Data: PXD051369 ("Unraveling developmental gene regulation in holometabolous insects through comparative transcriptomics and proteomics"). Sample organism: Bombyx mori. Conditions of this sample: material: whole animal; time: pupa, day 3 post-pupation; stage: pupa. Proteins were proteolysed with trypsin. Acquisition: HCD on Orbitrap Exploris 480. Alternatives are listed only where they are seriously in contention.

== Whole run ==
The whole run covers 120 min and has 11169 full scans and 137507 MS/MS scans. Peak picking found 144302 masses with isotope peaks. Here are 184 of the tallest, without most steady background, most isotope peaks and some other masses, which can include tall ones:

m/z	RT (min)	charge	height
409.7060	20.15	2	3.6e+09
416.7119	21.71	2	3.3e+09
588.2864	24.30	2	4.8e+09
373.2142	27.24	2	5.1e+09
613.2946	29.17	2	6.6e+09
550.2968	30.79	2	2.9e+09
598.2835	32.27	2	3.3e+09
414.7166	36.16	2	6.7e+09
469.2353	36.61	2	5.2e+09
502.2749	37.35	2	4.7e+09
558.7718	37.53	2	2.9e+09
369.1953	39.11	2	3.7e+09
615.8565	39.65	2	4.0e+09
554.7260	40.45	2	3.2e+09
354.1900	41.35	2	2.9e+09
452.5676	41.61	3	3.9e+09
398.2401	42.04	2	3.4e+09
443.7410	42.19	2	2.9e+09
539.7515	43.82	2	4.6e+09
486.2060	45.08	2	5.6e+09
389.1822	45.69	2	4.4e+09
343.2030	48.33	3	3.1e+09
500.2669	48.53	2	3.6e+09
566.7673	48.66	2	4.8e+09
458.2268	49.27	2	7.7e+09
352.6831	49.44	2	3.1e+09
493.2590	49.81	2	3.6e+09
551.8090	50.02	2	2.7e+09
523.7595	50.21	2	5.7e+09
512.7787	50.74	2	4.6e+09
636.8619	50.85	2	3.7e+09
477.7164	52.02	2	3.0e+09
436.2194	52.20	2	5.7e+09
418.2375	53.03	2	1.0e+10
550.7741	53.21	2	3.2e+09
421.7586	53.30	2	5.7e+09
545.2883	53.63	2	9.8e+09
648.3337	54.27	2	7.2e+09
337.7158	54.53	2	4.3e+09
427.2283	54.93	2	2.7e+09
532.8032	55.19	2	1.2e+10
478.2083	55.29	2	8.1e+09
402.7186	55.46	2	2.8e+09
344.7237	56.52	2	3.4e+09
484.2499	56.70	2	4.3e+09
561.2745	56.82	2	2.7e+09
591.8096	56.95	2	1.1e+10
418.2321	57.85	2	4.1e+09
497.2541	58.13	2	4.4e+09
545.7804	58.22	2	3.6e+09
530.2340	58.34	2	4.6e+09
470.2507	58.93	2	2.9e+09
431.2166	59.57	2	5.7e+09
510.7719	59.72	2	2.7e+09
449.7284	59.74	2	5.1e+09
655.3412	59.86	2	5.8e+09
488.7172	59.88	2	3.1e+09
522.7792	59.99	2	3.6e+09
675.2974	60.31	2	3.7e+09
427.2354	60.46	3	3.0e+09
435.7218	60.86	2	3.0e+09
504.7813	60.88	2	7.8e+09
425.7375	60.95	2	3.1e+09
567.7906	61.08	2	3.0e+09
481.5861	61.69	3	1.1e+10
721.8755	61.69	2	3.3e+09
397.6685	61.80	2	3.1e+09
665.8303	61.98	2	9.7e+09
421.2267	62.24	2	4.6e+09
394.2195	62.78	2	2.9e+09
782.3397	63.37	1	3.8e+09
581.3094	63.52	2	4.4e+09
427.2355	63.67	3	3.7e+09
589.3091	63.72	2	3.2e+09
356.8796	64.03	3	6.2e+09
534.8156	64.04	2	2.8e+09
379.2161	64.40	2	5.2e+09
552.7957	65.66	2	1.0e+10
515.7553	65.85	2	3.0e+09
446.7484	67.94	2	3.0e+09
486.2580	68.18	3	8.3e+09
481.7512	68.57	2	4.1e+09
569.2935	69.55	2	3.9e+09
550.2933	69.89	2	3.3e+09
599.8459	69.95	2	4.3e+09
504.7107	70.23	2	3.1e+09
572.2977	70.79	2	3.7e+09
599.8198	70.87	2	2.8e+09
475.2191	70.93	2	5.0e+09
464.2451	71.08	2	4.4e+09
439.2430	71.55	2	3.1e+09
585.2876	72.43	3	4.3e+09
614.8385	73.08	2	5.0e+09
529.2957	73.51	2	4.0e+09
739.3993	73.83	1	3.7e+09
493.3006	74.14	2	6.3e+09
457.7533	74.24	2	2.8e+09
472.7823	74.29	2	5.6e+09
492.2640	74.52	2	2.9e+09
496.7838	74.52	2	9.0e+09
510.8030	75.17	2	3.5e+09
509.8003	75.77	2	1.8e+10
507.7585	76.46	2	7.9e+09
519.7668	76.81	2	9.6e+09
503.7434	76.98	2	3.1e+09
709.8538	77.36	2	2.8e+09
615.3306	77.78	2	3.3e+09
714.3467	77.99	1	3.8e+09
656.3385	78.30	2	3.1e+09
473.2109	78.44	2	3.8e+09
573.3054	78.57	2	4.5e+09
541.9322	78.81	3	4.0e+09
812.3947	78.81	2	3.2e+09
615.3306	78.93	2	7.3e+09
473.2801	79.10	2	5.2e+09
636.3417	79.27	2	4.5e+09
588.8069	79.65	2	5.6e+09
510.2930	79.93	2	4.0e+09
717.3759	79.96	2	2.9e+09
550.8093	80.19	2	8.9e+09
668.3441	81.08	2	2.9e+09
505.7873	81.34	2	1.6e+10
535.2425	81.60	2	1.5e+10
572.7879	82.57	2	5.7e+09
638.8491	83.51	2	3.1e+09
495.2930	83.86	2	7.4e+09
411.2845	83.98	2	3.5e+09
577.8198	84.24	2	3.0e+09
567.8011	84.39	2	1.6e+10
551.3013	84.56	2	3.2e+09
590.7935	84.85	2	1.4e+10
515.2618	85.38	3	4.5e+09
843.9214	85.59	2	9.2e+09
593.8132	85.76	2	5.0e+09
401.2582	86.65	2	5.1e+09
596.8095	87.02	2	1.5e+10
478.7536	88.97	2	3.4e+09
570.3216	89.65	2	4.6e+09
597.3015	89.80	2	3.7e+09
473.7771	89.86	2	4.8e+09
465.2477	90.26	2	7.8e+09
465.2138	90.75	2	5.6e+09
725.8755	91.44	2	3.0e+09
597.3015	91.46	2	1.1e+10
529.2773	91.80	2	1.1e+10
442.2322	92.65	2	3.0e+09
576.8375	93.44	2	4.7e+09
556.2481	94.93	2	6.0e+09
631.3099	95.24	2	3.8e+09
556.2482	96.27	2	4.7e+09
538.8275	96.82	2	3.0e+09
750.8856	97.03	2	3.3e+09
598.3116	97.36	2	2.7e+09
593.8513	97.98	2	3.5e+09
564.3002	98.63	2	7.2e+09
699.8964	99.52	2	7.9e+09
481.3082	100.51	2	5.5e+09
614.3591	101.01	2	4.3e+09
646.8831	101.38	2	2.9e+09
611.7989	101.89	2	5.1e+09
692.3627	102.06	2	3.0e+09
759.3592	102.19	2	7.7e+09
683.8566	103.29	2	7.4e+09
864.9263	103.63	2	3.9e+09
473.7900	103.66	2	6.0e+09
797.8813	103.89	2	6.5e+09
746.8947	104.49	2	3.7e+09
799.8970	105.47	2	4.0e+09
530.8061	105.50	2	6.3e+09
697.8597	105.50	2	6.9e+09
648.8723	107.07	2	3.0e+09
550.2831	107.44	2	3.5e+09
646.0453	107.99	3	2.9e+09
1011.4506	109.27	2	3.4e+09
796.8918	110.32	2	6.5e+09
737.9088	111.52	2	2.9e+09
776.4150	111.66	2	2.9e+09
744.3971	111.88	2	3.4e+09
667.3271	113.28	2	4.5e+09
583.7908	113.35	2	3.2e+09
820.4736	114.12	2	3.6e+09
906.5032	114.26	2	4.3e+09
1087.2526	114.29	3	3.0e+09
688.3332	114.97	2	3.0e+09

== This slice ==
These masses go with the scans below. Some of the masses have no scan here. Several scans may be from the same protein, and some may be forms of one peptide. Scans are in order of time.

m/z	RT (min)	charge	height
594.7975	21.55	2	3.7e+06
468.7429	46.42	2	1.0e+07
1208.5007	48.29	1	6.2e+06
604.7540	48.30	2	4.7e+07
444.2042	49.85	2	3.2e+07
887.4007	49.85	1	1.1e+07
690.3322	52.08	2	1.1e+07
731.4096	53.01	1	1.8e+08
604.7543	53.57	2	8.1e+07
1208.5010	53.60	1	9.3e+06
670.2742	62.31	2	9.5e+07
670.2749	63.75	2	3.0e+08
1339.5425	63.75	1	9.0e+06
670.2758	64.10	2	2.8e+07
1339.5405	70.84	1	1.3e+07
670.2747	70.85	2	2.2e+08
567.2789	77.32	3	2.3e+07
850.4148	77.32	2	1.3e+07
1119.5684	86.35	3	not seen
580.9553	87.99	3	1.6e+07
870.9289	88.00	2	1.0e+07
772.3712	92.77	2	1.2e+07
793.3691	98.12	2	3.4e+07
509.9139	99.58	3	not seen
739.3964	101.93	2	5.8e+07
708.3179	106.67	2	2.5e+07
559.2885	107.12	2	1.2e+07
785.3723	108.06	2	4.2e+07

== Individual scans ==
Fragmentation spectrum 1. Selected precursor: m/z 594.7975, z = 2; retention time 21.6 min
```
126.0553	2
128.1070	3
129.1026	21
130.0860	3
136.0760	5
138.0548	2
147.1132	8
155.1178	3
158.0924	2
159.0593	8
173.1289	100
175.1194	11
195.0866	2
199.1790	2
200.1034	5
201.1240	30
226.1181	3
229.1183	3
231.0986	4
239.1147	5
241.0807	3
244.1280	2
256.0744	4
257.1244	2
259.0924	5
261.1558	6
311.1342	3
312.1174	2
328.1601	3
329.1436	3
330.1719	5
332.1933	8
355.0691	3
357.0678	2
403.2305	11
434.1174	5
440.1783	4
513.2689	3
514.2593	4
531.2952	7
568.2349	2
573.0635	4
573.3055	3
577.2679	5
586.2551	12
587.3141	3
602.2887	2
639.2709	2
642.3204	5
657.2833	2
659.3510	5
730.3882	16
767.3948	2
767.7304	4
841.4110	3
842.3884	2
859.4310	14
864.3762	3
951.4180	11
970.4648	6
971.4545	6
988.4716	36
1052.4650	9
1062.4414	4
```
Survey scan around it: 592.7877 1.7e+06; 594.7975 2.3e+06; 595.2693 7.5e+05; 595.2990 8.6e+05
Top hit: TVEEAQQAANK
Estimated confidence: 0.99
Labelled peaks: y_1 147.1132, y_2 261.1558, y_3 332.1933, y_4 403.2305, y_5 531.2952, y_6 659.3510, y_7 730.3882, y_8 859.4310, y_9 988.4716, b_2 201.1240, b_3 330.1719, y_1-H2O 129.1026, y_1-NH3 130.0860, y_2-NH3 244.1280, y_5-NH3 514.2593, y_6-NH3 642.3204, y_8-H2O 841.4110, y_9-H2O 970.4648, y_9-NH3 971.4545, a_2 173.1289, int(VE) 229.1183, int(EE-CO) 231.0986, int(EE-H2O) 241.0807, int(EE) 259.0924, int(EAQ-H2O) 311.1342, int(EAQ) 329.1436
Looks chimeric with: AGAGAGAGAGADPSR/2 at m/z 593.28, with y_1 175.1194, b_3 200.1034, b_4 257.1244, b_5 328.1601, y_6 602.2887

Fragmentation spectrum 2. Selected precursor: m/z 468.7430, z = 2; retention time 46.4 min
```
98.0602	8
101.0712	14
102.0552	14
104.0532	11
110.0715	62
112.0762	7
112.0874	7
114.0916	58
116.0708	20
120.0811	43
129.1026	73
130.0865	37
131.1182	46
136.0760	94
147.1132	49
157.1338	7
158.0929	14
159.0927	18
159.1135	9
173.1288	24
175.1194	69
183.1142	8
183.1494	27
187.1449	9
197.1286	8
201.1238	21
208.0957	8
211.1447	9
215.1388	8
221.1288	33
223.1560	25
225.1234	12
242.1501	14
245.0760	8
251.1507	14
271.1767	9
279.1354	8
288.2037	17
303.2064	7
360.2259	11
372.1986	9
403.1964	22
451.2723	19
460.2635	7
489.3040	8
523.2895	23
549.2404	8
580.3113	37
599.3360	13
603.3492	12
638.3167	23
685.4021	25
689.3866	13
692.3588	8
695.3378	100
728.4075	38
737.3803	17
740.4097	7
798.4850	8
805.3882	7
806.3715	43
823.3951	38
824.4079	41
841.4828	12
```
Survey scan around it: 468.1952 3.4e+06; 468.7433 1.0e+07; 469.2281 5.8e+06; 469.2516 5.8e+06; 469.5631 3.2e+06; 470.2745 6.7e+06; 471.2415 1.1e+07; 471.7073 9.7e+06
Top hit: LQDEYLR
Estimated confidence: 0.99
Labelled peaks: y_1 175.1194, y_2 288.2037, y_3 451.2723, y_4 580.3113, y_5 695.3378, y_6 823.3951, b_2 242.1501, y_1-NH3 158.0929, y_2-NH3 271.1767, y_6-H2O 805.3882, y_6-NH3 806.3715, y_6-H2O²⁺ 403.1964, b_2-NH3 225.1234, Q immonium 101.0712, E immonium 102.0552, R-NH3 immonium 112.0874, Y immonium 136.0760

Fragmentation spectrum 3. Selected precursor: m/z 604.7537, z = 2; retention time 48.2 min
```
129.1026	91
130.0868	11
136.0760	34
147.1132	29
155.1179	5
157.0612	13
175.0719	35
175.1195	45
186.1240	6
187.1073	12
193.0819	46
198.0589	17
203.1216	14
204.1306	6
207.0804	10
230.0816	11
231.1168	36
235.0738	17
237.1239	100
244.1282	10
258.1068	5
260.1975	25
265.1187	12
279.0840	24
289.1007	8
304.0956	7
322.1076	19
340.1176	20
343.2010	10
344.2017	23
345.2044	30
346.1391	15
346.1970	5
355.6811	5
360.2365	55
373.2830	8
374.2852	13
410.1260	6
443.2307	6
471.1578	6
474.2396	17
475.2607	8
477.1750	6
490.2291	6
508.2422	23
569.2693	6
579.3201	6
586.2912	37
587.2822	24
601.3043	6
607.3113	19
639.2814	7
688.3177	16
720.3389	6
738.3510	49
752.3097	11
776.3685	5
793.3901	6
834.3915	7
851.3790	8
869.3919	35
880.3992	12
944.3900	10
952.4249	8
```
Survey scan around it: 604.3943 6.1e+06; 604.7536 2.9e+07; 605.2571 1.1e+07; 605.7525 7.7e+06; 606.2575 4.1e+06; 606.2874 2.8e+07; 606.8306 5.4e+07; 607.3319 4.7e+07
Top hit: TYKDVMMM[+15.9949]SS
Estimated confidence: 0.99
Labelled peaks: y_2 193.0819, y_3 340.1176, y_4 471.1578, y_8 944.3900, b_2 265.1187, b_4 508.2422, b_5 607.3113, b_6 738.3510, b_7 869.3919, y_2-H2O 175.0719, y_3-H2O 322.1076, b_4-H2O 490.2291, b_6-H2O 720.3389, b_7-H2O 851.3790, b_8-CH4SO 952.4249, a_2 237.1239, int(KDV) 343.2010, int(MMM[+15.9949]) 410.1260, int(KDVM) 474.2396, Y immonium 136.0760

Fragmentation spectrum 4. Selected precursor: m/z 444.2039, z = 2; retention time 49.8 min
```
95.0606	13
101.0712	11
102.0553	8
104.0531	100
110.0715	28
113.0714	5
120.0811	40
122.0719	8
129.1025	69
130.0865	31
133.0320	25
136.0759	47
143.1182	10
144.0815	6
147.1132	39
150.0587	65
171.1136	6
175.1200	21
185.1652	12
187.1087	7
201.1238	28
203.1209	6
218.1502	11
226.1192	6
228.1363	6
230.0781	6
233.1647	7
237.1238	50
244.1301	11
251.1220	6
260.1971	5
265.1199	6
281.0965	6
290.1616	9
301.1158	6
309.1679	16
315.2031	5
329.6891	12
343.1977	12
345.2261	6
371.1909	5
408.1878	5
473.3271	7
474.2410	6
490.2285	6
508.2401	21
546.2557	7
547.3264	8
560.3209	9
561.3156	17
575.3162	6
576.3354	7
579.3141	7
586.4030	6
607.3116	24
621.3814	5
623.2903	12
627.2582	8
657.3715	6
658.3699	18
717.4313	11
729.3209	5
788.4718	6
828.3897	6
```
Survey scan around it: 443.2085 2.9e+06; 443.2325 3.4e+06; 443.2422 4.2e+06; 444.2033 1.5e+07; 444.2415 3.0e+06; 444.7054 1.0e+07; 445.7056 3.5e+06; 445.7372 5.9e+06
Against scan 3, this peptide measures about 321.10 Da lighter. Shared peaks include scan 3's b_2, b_4 and b_5. Moved by the same mass: that scan's y_4 to 150.0587 (y_1 here), y_8 to 623.2903 (y_5 here).
Top hit: TYKDVMM
Estimated confidence: 0.90
Labelled peaks: y_1 150.0587, y_2 281.0965, y_5 623.2903, b_2 265.1199, b_4 508.2401, b_5 607.3116, b_4-H2O 490.2285, a_2 237.1238, a_5 579.3141, int(KDV) 343.1977, int(KDVM) 474.2410, M immonium 104.0531, Y immonium 136.0759

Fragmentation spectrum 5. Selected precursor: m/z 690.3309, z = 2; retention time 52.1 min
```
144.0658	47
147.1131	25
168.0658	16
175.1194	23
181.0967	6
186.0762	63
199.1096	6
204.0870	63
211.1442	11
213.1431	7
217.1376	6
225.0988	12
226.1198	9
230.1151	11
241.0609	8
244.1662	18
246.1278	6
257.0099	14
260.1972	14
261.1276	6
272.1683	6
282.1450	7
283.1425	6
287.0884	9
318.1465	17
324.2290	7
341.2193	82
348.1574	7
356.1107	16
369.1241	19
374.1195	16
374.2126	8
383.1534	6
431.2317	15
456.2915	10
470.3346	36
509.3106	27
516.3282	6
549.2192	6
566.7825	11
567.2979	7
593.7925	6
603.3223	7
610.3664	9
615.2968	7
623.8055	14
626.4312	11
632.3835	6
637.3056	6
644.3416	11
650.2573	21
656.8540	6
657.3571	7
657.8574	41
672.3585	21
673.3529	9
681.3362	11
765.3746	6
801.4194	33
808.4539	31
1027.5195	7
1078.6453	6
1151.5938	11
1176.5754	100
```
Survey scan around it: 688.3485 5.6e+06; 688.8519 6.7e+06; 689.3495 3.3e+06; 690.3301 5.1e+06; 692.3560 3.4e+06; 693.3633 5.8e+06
Top hit: HSQYVTAMDSLK
Estimated confidence: 0.90
Labelled peaks: y_1 147.1131, y_2 260.1972, y_7 765.3746, y_9 1027.5195, b_2 225.0988, b_5 615.2968, precursor-H2O²⁺ 681.3362

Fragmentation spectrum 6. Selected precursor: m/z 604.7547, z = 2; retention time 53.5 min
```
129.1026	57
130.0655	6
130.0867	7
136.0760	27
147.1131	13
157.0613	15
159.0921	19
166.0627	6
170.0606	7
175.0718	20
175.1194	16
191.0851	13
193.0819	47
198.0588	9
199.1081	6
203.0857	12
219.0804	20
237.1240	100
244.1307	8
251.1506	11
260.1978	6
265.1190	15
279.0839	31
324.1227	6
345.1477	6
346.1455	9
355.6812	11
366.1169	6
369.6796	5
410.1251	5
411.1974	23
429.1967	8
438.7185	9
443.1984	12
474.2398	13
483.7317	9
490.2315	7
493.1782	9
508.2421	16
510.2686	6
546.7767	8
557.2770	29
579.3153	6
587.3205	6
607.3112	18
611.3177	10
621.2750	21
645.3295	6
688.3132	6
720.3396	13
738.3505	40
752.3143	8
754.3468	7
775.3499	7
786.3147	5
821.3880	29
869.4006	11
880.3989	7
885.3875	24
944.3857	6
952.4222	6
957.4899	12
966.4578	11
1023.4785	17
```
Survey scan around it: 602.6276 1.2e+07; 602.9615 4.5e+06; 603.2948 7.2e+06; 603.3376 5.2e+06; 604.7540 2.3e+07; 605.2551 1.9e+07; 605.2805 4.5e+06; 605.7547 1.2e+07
The same precursor as scan 3, but 5 min later. A modification may sit on another residue here, which would move the fragments between the two sites. Recurring here: that scan's b_2, b_4, b_5, b_6, y_2 and y_8.
Top hit: TYKDVMM[+15.9949]MSS
Estimated confidence: 0.95
Labelled peaks: y_2 193.0819, y_3 324.1227, y_8 944.3857, b_2 265.1190, b_4 508.2421, b_5 607.3112, b_6 738.3505, b_6²⁺ 369.6796, b_7 885.3875, b_7²⁺ 443.1984, y_2-H2O 175.0718, y_8-CH4SO 880.3989, b_4-H2O 490.2315, b_6-H2O 720.3396, b_7-CH4SO 821.3880, a_2 237.1240, a_5 579.3153, int(DVM) 346.1455, int(M[+15.9949]MS) 366.1169, int(MM[+15.9949]M) 410.1251, int(KDVM) 474.2398, int(DVMM[+15.9949]) 493.1782, Y immonium 136.0760

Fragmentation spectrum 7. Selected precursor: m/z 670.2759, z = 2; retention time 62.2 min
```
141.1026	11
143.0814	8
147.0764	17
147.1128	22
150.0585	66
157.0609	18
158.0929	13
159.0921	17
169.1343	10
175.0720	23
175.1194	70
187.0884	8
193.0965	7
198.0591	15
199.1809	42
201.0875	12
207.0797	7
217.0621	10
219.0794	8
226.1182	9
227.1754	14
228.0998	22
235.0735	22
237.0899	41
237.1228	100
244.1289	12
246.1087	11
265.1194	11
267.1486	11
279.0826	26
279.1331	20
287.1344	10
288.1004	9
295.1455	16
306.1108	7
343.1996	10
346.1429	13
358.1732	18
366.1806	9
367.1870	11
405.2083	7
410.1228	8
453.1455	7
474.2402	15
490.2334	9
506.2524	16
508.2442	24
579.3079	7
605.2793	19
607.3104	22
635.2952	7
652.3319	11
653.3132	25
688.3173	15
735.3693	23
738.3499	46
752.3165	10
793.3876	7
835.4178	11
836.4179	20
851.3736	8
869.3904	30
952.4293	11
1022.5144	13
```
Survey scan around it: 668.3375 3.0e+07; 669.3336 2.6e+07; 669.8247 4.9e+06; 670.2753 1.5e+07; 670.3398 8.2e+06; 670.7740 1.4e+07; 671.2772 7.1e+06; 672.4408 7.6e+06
Relative to scan 6, this peptide measures about 131.04 Da heavier. Shared peaks include scan 6's b_2, b_4, b_5 and b_6.
Top hit: TYKDVMMM[+15.9949]SSM
Estimated confidence: 0.99
Labelled peaks: y_1 150.0585, y_2 237.0899, b_2 265.1194, b_4 508.2442, b_5 607.3104, b_6 738.3499, b_7 869.3904, y_2-H2O 219.0794, y_3-H2O 306.1108, y_4-H2O 453.1455, b_4-H2O 490.2334, b_7-H2O 851.3736, b_8-CH4SO 952.4293, a_2 237.1228, int(KDV) 343.1996, int(DVM) 346.1429, int(MMM[+15.9949]) 410.1228, int(KDVM) 474.2402

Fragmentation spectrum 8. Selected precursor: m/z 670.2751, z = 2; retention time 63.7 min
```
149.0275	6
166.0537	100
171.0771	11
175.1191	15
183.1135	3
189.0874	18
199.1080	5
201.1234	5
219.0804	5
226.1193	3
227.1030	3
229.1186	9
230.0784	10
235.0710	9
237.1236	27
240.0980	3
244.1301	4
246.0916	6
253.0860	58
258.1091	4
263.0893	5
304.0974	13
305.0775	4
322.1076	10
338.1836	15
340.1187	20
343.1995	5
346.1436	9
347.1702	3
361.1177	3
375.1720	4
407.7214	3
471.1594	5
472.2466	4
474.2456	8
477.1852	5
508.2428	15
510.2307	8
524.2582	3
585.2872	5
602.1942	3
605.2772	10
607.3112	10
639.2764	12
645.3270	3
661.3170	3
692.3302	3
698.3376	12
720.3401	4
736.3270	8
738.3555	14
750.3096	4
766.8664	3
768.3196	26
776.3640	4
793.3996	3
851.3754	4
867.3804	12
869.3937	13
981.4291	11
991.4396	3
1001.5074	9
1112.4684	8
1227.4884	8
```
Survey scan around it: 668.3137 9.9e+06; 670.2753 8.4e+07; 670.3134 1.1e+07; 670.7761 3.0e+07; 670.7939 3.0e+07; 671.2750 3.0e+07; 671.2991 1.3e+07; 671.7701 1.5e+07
The same precursor as scan 7, but 2 min later. A modification may sit on another residue here, which would move the fragments between the two sites. The peaks in common include scan 7's b_4, b_5, b_6 and b_7.
Top hit: TYKDVMMMSSM[+15.9949]
Estimated confidence: 0.99
Labelled peaks: y_1 166.0537, y_2 253.0860, y_3 340.1187, y_4 471.1594, b_4 508.2428, b_5 607.3112, b_6 738.3555, b_7 869.3937, y_2-CH4SO 189.0874, y_3-H2O 322.1076, b_6-H2O 720.3401, b_7-H2O 851.3754, a_2 237.1236, int(MS) 219.0804, int(KD) 244.1301, int(MM) 263.0893, int(KDV) 343.1995, int(DVM) 346.1436, int(DVMM) 477.1852

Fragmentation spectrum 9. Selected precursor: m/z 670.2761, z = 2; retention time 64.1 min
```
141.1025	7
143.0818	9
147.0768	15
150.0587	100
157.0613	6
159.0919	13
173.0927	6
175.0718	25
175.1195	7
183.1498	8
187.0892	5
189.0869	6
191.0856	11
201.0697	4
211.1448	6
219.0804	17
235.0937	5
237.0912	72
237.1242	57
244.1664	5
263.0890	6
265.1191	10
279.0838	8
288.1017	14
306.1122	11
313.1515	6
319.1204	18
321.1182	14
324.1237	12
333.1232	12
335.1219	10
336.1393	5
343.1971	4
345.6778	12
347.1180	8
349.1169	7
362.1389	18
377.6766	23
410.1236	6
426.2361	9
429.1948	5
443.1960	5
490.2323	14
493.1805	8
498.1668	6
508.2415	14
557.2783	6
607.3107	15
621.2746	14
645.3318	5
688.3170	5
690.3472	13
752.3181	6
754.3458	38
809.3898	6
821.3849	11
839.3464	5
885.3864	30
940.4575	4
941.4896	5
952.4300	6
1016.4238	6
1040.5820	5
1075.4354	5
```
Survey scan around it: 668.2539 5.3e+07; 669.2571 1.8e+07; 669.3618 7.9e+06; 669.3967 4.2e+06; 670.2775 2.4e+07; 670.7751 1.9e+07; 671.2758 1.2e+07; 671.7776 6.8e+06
Same precursor as scan 7, but 2 min later. A modification may sit on another residue here, which would move the fragments between the two sites. The peaks in common include that scan's b_2, b_4, b_5, y_1 and y_2.
Top hit: TYKDVM[+15.9949]MMSSM
Estimated confidence: 0.98
Labelled peaks: y_1 150.0587, y_2 237.0912, y_3 324.1237, y_9 1075.4354, b_2 265.1191, b_4 508.2415, b_5 607.3107, b_6 754.3458, b_6²⁺ 377.6766, b_7 885.3864, b_7²⁺ 443.1960, b_8 1016.4238, y_2-H2O 219.0804, y_3-H2O 306.1122, b_4-H2O 490.2323, b_6-CH4SO 690.3472, b_7-CH4SO 821.3849, b_8-CH4SO 952.4300, a_2 237.1242, int(SS-CO) 147.0768, int(SS-H2O) 157.0613, int(SS) 175.0718, int(MM-CO) 235.0937, int(MM) 263.0890, int(M[+15.9949]M) 279.0838, int(KDV) 343.1971, int(DVM[+15.9949]) 362.1389, int(M[+15.9949]MM) 410.1236, int(DVM[+15.9949]M) 493.1805

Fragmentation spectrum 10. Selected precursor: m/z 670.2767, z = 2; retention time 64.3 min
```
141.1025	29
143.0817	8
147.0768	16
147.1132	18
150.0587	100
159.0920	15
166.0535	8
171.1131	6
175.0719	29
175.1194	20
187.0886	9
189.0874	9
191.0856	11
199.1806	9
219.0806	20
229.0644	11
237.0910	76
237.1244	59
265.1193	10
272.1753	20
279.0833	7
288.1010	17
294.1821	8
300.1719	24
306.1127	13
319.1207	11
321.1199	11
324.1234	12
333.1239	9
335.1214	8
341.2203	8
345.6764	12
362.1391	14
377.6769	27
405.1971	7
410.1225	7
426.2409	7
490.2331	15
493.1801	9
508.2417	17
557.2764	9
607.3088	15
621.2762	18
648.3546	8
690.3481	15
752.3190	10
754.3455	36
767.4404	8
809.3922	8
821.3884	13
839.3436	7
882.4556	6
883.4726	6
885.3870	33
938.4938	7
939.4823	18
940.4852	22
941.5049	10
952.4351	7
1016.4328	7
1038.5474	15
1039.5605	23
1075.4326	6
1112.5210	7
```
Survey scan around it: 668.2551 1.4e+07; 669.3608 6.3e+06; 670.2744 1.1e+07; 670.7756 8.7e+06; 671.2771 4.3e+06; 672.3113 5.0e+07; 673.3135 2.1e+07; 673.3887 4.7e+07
Same precursor as scan 9 and at about the same time. Shared peaks include scan 9's b_6, b_6²⁺, b_7, b_8, y_1, y_2, y_3 and y_9.
Top hit: TYKDVM[+15.9949]MMSSM
Estimated confidence: 0.98
Labelled peaks: y_1 150.0587, y_2 237.0910, y_3 324.1234, y_9 1075.4326, b_2 265.1193, b_4 508.2417, b_5 607.3088, b_6 754.3455, b_6²⁺ 377.6769, b_7 885.3870, b_8 1016.4328, y_2-H2O 219.0806, y_3-H2O 306.1127, b_4-H2O 490.2331, b_6-CH4SO 690.3481, b_7-CH4SO 821.3884, b_8-CH4SO 952.4351, a_2 237.1244, int(SS-CO) 147.0768, int(SS) 175.0719, int(M[+15.9949]M) 279.0833, int(DVM[+15.9949]) 362.1391, int(M[+15.9949]MM) 410.1225, int(DVM[+15.9949]M) 493.1801

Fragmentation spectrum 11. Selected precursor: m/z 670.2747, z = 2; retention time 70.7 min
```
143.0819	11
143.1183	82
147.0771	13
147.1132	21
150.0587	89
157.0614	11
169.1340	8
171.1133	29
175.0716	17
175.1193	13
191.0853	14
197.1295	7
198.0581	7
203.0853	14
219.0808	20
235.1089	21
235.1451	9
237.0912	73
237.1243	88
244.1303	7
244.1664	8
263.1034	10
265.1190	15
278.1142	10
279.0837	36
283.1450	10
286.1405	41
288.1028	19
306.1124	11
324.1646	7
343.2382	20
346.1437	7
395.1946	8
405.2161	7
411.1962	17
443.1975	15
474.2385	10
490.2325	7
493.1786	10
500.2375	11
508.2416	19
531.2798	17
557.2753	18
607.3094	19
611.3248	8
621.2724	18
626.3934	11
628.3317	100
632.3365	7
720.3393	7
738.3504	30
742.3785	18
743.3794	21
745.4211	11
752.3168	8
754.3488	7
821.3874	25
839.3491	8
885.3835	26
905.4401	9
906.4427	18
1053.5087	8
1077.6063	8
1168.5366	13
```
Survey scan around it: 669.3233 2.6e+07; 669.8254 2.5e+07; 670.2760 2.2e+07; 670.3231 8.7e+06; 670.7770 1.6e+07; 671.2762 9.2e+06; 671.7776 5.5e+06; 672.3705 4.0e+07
Same precursor as scan 8, but 7 min later. A modification may sit on another residue here, which would move the fragments between the two sites. Shared peaks include scan 8's b_4, b_5 and b_6.
Top hit: TYKDVMM[+15.9949]MSSM
Estimated confidence: 0.95
Labelled peaks: y_1 150.0587, y_2 237.0912, b_2 265.1190, b_4 508.2416, b_5 607.3094, b_6 738.3504, b_7 885.3835, b_7²⁺ 443.1975, y_2-H2O 219.0808, y_3-H2O 306.1124, b_4-H2O 490.2325, b_6-H2O 720.3393, b_7-CH4SO 821.3874, a_2 237.1243, int(DVM) 346.1437, int(KDVM) 474.2385, int(DVMM[+15.9949]) 493.1786

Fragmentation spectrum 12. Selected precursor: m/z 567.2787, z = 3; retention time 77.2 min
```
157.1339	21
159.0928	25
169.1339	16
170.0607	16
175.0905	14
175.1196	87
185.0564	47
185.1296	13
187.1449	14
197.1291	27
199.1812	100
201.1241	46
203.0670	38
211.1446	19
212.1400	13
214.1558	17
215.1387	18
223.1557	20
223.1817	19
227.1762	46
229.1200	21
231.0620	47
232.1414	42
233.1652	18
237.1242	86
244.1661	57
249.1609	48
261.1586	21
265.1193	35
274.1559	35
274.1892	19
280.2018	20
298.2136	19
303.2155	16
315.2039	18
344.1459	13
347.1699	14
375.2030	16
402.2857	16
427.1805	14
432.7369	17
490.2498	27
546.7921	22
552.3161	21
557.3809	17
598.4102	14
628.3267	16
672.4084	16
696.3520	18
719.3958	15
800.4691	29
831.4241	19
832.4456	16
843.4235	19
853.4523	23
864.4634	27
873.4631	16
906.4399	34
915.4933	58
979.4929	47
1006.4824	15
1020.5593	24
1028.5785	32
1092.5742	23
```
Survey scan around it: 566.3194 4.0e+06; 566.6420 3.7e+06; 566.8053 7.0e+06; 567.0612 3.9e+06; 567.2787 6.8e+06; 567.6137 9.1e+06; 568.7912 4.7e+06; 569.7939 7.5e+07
Top hit: DDLTYLDSDM[+15.9949]LVKR
Estimated confidence: 0.99
Labelled peaks: y_1 175.1196, y_2 303.2155, y_3 402.2857, y_7 864.4634, y_7²⁺ 432.7369, y_8 979.4929, y_8²⁺ 490.2498, y_9 1092.5742, y_9²⁺ 546.7921, y_10²⁺ 628.3267, b_2 231.0620, b_3 344.1459, y_5-CH4SO 598.4102, y_7-CH4SO 800.4691, y_8-CH4SO 915.4933, y_9-CH4SO 1028.5785, b_4-H2O 427.1805, a_2 203.0670

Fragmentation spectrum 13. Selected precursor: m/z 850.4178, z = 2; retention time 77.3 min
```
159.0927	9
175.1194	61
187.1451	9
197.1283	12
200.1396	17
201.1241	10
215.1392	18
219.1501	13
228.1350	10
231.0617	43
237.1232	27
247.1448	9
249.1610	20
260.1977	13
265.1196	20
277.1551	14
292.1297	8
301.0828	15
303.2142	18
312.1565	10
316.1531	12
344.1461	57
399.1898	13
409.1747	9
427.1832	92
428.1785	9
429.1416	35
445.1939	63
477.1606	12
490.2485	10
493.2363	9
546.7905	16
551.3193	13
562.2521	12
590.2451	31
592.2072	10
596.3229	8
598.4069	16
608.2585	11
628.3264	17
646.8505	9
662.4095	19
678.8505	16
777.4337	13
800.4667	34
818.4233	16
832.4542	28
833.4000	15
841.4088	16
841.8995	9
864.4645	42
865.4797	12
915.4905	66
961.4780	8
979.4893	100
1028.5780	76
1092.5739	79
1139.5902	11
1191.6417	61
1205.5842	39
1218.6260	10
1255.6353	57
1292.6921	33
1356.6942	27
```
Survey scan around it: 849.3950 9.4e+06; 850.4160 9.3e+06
The same neutral mass as scan 12, in a different charge state and at about the same time. Recurring here: scan 12's y_1, y_2, y_7, y_8, y_8²⁺, y_9, y_9²⁺ and y_10²⁺.
Top hit: DDLTYLDSDM[+15.9949]LVKR
Estimated confidence: 0.99
Labelled peaks: y_1 175.1194, y_2 303.2142, y_5 662.4095, y_6 777.4337, y_7 864.4645, y_8 979.4893, y_8²⁺ 490.2485, y_9 1092.5739, y_9²⁺ 546.7905, y_10 1255.6353, y_10²⁺ 628.3264, y_11 1356.6942, y_11²⁺ 678.8505, b_2 231.0617, b_3 344.1461, b_4 445.1939, b_5 608.2585, y_5-CH4SO 598.4069, y_7-CH4SO 800.4667, y_8-CH4SO 915.4905, y_8-H2O 961.4780, y_9-CH4SO 1028.5780, y_10-CH4SO 1191.6417, y_10-CH4SO²⁺ 596.3229, y_11-CH4SO 1292.6921, y_11-CH4SO²⁺ 646.8505, b_4-H2O 427.1832, b_5-H2O 590.2451, a_3 316.1531, precursor-H2O²⁺ 841.4088, precursor-NH3²⁺ 841.8995, int(LT-CO) 187.1451, int(LT-H2O) 197.1283, int(LT) 215.1392, int(TY-CO) 237.1232, int(YL-CO) 249.1610, int(TY) 265.1196, int(YL) 277.1551

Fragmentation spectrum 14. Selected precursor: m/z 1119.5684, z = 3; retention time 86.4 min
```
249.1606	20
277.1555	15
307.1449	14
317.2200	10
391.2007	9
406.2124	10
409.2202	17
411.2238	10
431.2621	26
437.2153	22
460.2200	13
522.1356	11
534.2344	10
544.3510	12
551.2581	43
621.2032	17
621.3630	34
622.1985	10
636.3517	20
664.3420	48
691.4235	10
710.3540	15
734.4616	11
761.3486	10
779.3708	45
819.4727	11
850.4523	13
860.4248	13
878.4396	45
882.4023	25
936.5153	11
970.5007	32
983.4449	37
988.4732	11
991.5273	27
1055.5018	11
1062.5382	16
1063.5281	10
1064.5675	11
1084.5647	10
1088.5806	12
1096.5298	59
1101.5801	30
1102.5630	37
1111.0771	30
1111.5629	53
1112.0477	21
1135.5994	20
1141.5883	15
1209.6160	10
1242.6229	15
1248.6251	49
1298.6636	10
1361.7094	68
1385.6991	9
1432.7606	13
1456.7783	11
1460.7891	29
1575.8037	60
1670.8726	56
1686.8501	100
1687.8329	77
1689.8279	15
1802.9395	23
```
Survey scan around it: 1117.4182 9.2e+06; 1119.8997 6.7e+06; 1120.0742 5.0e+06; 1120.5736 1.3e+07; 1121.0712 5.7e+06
Top hit: no confident match

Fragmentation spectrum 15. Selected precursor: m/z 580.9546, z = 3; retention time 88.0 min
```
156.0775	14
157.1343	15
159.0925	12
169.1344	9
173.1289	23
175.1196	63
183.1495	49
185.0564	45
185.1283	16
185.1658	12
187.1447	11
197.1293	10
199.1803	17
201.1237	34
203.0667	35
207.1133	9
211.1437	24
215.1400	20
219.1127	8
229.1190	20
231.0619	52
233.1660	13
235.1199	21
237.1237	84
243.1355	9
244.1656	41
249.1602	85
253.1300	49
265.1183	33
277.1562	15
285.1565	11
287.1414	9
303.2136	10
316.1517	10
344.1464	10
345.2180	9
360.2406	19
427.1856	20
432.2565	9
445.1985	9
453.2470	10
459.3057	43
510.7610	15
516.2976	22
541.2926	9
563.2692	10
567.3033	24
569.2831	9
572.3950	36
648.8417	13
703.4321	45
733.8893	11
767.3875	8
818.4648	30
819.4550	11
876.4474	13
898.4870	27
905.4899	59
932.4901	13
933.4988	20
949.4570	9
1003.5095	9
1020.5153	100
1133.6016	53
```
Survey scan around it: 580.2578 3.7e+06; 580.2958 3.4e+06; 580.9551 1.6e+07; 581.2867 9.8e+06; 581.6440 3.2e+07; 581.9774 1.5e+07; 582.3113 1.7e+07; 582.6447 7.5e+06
Compared with scan 13, this peptide measures about 41.02 Da heavier. Recurring here: scan 13's b_2, b_3, b_4 and y_1. Moved by the same mass, divided by the ion's charge: that scan's y_5 to 703.4321, y_6 to 818.4648, y_7 to 905.4899, y_8 to 1020.5153, y_8²⁺ to 510.7610.
Top hit: DDLTYLDSDMLVK[+57.0215]R
Estimated confidence: 0.75
Other possibilities: none of these (confidence 0.25)
Labelled peaks: y_1 175.1196, y_2 360.2406, y_3 459.3057, y_4 572.3950, y_5 703.4321, y_6 818.4648, y_7 905.4899, y_7²⁺ 453.2470, y_8 1020.5153, y_8²⁺ 510.7610, y_9 1133.6016, y_9²⁺ 567.3033, y_10²⁺ 648.8417, b_2 231.0619, b_3 344.1464, b_4 445.1985, b_4-H2O 427.1856, a_2 203.0667, a_3 316.1517, int(LT-CO) 187.1447, int(LT-H2O) 197.1293, int(DL-CO) 201.1237, int(LT) 215.1400, int(DL) 229.1190, int(TY-CO) 237.1237, int(YL-CO) 249.1602, int(TY) 265.1183, int(YL) 277.1562

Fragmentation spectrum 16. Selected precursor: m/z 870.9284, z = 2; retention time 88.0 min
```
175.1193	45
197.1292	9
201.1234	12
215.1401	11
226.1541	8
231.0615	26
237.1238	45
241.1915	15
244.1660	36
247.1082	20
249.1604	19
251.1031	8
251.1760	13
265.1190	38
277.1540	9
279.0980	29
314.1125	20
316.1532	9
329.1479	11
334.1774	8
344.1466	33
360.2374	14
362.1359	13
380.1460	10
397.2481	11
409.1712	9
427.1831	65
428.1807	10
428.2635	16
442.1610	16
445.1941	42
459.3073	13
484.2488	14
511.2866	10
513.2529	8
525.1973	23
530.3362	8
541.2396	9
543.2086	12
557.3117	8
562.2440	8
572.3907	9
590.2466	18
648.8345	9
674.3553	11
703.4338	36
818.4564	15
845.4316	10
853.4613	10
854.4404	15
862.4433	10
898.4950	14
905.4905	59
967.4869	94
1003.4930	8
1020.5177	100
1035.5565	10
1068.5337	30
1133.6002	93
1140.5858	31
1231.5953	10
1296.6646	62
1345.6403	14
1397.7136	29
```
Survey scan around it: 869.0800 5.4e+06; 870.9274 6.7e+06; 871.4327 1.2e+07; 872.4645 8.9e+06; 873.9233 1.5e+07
Against scan 13, the neutral mass is about 41.02 Da heavier. The peaks in common include scan 13's b_2, b_3, b_4 and y_1. Moved by the same mass: scan 13's y_5 to 703.4338, y_6 to 818.4564, y_7 to 905.4905, y_8 to 1020.5177, y_9 to 1133.6002.
Top hit: DDLTYLDSDMLVK[+57.0215]R
Estimated confidence: 0.90
Labelled peaks: y_1 175.1193, y_2 360.2374, y_3 459.3073, y_4 572.3907, y_5 703.4338, y_6 818.4564, y_7 905.4905, y_8 1020.5177, y_9 1133.6002, y_10 1296.6646, y_10²⁺ 648.8345, y_11 1397.7136, b_2 231.0615, b_3 344.1466, b_4 445.1941, y_8-NH3 1003.4930, b_4-H2O 427.1831, b_5-H2O 590.2466, a_3 316.1532, int(LT-H2O) 197.1292, int(LT) 215.1401, int(TY-CO) 237.1238, int(TY-H2O) 247.1082, int(YL-CO) 249.1604, int(TY) 265.1190, int(YL) 277.1540

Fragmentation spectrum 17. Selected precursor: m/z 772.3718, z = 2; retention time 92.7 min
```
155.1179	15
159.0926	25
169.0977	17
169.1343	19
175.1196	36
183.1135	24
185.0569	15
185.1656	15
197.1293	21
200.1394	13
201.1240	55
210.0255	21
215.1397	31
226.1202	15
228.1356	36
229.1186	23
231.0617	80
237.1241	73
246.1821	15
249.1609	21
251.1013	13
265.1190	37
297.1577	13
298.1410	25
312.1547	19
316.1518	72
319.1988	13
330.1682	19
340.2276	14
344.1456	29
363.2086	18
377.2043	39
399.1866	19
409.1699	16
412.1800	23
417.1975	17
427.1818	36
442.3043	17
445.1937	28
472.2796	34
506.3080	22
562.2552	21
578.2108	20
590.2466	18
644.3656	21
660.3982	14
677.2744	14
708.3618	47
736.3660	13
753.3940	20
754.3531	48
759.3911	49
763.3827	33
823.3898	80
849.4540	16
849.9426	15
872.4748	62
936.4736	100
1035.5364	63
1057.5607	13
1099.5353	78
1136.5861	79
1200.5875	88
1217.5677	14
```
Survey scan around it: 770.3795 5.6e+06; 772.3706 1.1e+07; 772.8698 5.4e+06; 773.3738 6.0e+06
Relative to scan 12, this peptide measures about 156.09 Da lighter. The peaks in common include scan 12's b_2 and b_3. Shifted by that mass: scan 12's y_7 to 708.3618 (y_6 here), y_8 to 823.3898 (y_7 here), y_9 to 936.4736 (y_8 here).
Top hit: DDLTYLDSDM[+15.9949]LVK
Estimated confidence: 0.90
Labelled peaks: y_2 246.1821, y_6 708.3618, y_7 823.3898, y_8 936.4736, y_9 1099.5353, y_10 1200.5875, b_2 231.0617, b_3 344.1456, b_4 445.1937, y_4-CH4SO 442.3043, y_6-CH4SO 644.3656, y_7-CH4SO 759.3911, y_8-CH4SO 872.4748, y_9-CH4SO 1035.5364, y_10-CH4SO 1136.5861, b_4-H2O 427.1818, b_5-H2O 590.2466, a_3 316.1518, a_4 417.1975, int(DLT-H2O) 312.1547, int(DLT) 330.1682

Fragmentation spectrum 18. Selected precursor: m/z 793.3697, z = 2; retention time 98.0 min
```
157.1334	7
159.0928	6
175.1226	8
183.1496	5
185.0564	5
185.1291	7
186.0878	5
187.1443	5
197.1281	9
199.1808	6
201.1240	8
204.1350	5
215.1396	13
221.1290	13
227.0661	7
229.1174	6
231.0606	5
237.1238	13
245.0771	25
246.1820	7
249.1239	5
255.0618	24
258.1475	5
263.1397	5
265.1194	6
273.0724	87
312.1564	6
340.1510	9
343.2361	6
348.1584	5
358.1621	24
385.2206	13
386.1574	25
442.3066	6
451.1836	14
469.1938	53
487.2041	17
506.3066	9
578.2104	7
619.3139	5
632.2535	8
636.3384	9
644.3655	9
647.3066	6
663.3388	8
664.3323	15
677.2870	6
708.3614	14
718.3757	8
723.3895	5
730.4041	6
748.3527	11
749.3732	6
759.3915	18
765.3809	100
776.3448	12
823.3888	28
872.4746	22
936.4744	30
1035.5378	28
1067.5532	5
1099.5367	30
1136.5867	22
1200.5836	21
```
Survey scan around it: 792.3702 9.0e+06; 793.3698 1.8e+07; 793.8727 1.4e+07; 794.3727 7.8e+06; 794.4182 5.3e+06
Relative to scan 17, the neutral mass is about 42.00 Da heavier. Shared peaks include that scan's y_2, y_6, y_7, y_8, y_9 and y_10.
Top hit: [+42.0106]-DDLTYLDSDM[+15.9949]LVK
Estimated confidence: 0.85
Other possibilities: none of these (confidence 0.15)
Labelled peaks: y_2 246.1820, y_4 506.3066, y_6 708.3614, y_7 823.3888, y_8 936.4744, y_9 1099.5367, y_10 1200.5836, b_2 273.0724, b_3 386.1574, b_4 487.2041, y_4-CH4SO 442.3066, y_6-CH4SO 644.3655, y_7-CH4SO 759.3915, y_8-CH4SO 872.4746, y_9-CH4SO 1035.5378, y_10-CH4SO 1136.5867, b_2-H2O 255.0618, b_4-H2O 469.1938, b_5-H2O 632.2535, a_2 245.0771, a_3 358.1621, int(LT-CO) 187.1443, int(LT-H2O) 197.1281, int(DL-CO) 201.1240, int(LT) 215.1396, int(DL) 229.1174, int(TY-CO) 237.1238, int(TY) 265.1194

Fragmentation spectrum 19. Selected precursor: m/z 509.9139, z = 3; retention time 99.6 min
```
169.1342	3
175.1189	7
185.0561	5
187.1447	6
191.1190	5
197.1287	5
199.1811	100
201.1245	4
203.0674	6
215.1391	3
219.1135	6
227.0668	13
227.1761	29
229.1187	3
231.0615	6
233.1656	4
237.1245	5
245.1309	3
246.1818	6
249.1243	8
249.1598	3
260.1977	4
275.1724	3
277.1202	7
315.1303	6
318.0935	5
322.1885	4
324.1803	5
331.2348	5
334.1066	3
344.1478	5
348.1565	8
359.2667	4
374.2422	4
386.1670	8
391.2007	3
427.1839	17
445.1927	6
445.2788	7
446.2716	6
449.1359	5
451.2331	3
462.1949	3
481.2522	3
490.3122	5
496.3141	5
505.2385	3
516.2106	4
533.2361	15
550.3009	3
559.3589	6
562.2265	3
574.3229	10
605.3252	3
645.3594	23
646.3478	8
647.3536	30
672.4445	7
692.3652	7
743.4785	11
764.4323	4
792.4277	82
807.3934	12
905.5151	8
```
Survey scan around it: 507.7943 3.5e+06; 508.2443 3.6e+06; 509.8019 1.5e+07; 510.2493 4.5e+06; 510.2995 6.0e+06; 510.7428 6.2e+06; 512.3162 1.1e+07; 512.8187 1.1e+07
Relative to scan 17, the neutral mass is about 16.01 Da lighter. Recurring here: scan 17's b_2, b_3, b_4 and y_2. Moved by the same mass: that scan's y_6 to 692.3652, y_7 to 807.3934.
Top hit: DDLTYLDSDMLVK
Estimated confidence: 0.90
Labelled peaks: y_2 246.1818, y_3 359.2667, y_4 490.3122, y_6 692.3652, y_7 807.3934, b_2 231.0615, b_3 344.1478, b_4 445.1927, b_4-H2O 427.1839, a_2 203.0674
Looks chimeric with: LIFAENAIK/2 at m/z 509.80, with b_2 227.1761, y_2 260.1977, y_3 331.2348, b_3 374.2422, b_4 445.2788, b_5 574.3229, y_6 645.3594, y_7 792.4277, y_8 905.5151

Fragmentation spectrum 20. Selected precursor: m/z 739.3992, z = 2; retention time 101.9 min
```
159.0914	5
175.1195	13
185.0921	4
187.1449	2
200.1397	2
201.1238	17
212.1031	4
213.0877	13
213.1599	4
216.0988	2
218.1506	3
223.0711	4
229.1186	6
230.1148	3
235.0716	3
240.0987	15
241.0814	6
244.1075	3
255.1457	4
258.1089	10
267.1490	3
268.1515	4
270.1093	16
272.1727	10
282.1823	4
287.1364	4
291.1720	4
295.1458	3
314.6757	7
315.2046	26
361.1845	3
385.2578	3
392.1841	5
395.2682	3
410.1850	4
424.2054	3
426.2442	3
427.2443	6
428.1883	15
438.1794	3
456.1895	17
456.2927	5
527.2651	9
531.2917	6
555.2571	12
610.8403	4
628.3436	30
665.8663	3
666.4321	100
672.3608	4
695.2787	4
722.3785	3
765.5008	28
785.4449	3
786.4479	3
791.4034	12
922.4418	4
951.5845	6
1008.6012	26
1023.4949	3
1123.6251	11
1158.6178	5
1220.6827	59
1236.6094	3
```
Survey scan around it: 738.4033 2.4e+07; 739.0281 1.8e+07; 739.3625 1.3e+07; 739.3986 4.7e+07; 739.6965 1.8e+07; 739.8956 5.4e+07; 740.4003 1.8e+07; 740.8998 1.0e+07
Top hit: unknown
A peptide near this m/z would explain some peaks: DLYANTVLSGGTTMYPGIADR/3 at m/z 739.03, with y_1 175.1195, b_2 229.1186, y_3 361.1845, b_3 392.1841, y_5 531.2917, y_6 628.3436, y_7 791.4034, y_8 922.4418, y_9 1023.4949

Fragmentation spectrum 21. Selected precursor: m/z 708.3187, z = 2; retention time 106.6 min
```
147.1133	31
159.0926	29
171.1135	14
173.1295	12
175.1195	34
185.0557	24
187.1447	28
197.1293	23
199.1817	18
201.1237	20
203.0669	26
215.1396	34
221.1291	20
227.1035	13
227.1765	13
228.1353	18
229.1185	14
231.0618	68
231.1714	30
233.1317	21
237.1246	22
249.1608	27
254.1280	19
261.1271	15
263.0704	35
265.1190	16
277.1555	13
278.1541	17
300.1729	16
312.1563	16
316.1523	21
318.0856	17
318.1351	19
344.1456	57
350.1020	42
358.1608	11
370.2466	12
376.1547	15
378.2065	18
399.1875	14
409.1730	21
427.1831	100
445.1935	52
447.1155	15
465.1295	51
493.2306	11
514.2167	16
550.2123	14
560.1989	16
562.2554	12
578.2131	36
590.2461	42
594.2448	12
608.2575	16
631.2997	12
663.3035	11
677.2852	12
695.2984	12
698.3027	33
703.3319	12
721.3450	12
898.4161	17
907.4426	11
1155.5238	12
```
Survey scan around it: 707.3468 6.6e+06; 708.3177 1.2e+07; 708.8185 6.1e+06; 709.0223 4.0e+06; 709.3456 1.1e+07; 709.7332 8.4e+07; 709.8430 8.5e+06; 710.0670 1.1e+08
Relative to scan 17, this peptide measures about 128.11 Da lighter. The peaks in common include scan 17's b_2, b_3 and b_4. Moved by the same mass: scan 17's y_7 to 695.2984 (y_6 here).
Top hit: DDLTYLDSDM[+15.9949]LV
Estimated confidence: 0.99
Labelled peaks: y_2 231.1714, y_3 378.2065, y_4 493.2306, y_6 695.2984, b_2 231.0618, b_3 344.1456, b_4 445.1935, b_5 608.2575, b_6 721.3450, y_5-H2O 562.2554, y_6-H2O 677.2852, y_8-CH4SO 907.4426, b_4-H2O 427.1831, b_5-H2O 590.2461, b_6-H2O 703.3319, a_2 203.0669, a_3 316.1523, int(SDM[+15.9949]) 350.1020, int(DM[+15.9949]L) 376.1547, int(DSDM[+15.9949]) 465.1295

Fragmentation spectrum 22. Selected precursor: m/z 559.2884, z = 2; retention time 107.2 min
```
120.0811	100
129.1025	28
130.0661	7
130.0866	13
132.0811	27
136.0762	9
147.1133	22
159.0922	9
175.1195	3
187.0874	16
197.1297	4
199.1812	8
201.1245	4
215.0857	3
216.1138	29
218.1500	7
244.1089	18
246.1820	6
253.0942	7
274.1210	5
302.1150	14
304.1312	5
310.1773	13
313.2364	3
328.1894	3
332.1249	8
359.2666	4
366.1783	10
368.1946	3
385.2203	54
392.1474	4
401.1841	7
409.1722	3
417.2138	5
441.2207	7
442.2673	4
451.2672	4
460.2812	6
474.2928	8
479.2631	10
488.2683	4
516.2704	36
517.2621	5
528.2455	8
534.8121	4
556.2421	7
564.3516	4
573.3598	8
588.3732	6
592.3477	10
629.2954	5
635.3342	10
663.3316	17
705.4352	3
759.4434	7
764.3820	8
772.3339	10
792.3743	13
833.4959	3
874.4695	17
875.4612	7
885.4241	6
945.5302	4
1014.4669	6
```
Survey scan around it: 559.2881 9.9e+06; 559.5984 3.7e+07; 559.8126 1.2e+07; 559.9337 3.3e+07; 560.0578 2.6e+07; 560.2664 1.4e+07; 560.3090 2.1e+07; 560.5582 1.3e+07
Top hit: GWDWVDIVK
Estimated confidence: 0.99
Labelled peaks: y_1 147.1133, y_2 246.1820, y_3 359.2666, y_4 474.2928, y_5 573.3598, y_6 759.4434, y_7 874.4695, b_2 244.1089, y_1-H2O 129.1025, y_1-NH3 130.0866, a_2 216.1138, W immonium 159.0922

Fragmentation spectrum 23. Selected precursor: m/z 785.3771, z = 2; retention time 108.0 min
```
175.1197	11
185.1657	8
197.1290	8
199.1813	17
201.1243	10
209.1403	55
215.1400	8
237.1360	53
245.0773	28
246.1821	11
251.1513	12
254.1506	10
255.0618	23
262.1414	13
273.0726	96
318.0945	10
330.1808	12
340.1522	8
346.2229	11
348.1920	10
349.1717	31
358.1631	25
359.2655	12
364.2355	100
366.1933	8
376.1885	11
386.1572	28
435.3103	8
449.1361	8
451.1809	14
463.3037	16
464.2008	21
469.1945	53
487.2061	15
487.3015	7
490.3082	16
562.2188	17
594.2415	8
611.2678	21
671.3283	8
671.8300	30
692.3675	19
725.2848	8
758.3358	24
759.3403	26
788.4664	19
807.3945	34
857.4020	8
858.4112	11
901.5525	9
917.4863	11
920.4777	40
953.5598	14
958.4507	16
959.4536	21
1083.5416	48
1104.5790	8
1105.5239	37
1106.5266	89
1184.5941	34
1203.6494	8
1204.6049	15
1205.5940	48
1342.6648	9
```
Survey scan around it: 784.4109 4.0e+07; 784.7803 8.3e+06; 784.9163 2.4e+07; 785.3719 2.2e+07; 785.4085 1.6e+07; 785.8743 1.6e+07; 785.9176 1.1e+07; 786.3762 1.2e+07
Relative to scan 18, this peptide measures about 15.99 Da lighter. The peaks in common include that scan's b_2, b_3, b_4 and y_2. Shifted by that mass: scan 18's y_6 to 692.3675, y_7 to 807.3945, y_8 to 920.4777, y_9 to 1083.5416, y_10 to 1184.5941.
Top hit: [+42.0106]-DDLTYLDSDMLVK
Estimated confidence: 0.80
Other possibilities: none of these (confidence 0.20)
Labelled peaks: y_2 246.1821, y_3 359.2655, y_4 490.3082, y_6 692.3675, y_7 807.3945, y_8 920.4777, y_9 1083.5416, y_10 1184.5941, b_2 273.0726, b_3 386.1572, b_4 487.2061, b_2-H2O 255.0618, b_4-H2O 469.1945, a_2 245.0773, a_3 358.1631, int(DSD) 318.0945, int(DSDM) 449.1361

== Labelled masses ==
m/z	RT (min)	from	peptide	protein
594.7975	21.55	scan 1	TVEEAQQAANK	Exocyst complex component 3 (A0A8R2R172)
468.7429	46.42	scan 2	LQDEYLR	Exocyst complex component 3 (A0A8R2R172)
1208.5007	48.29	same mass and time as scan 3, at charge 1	TYKDVMMM[+15.9949]SS	SP1
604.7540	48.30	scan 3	TYKDVMMM[+15.9949]SS	SP1
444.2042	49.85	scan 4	TYKDVMM	SP1
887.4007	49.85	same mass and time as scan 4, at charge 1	TYKDVMM	SP1
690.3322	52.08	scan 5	HSQYVTAMDSLK	Exocyst complex component 3 (A0A8R2R172)
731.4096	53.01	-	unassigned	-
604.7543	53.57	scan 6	TYKDVMM[+15.9949]MSS	SP1
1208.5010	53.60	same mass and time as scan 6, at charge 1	TYKDVMM[+15.9949]MSS	SP1
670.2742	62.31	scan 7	TYKDVMMM[+15.9949]SSM	SP1
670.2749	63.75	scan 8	TYKDVMMMSSM[+15.9949]	SP1
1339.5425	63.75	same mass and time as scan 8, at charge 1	TYKDVMMMSSM[+15.9949]	SP1
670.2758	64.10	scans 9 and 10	TYKDVM[+15.9949]MMSSM	SP1
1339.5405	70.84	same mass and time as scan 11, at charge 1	TYKDVMM[+15.9949]MSSM	SP1
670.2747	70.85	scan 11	TYKDVMM[+15.9949]MSSM	SP1
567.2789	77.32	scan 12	DDLTYLDSDM[+15.9949]LVKR	SP1
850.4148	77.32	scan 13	DDLTYLDSDM[+15.9949]LVKR	SP1
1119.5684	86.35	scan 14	unassigned	-
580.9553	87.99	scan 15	DDLTYLDSDMLVK[+57.0215]R (uncertain)	SP1, if the peptide is right
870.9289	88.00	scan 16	DDLTYLDSDMLVK[+57.0215]R	SP1
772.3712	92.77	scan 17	DDLTYLDSDM[+15.9949]LVK	SP1
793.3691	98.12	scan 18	[+42.0106]-DDLTYLDSDM[+15.9949]LVK	SP1
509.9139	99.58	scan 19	DDLTYLDSDMLVK	SP1
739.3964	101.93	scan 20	unassigned	-
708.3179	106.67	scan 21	DDLTYLDSDM[+15.9949]LV	SP1
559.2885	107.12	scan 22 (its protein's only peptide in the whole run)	GWDWVDIVK	Small androgen receptor-interacting protein (Q1HPJ0) (rests on one peptide)
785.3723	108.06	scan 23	[+42.0106]-DDLTYLDSDMLVK (uncertain)	SP1, if the peptide is right

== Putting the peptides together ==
- Scans 1, 2 and 5: 3 peptides of Exocyst complex component 3 (A0A8R2R172). These scans cover residues 109-120, 380-386 and 622-632 of its 748 residues.
- Scans 3, 4, 6, 7, 8, 9, 10, 11, 12, 13, 16, 17, 18, 19 and 21: 6 peptides of Sex-specific storage-protein 1 (SP1, P09179). These scans cover residues 721-745 of its 747 residues. Scans 15 and 23 may belong here too.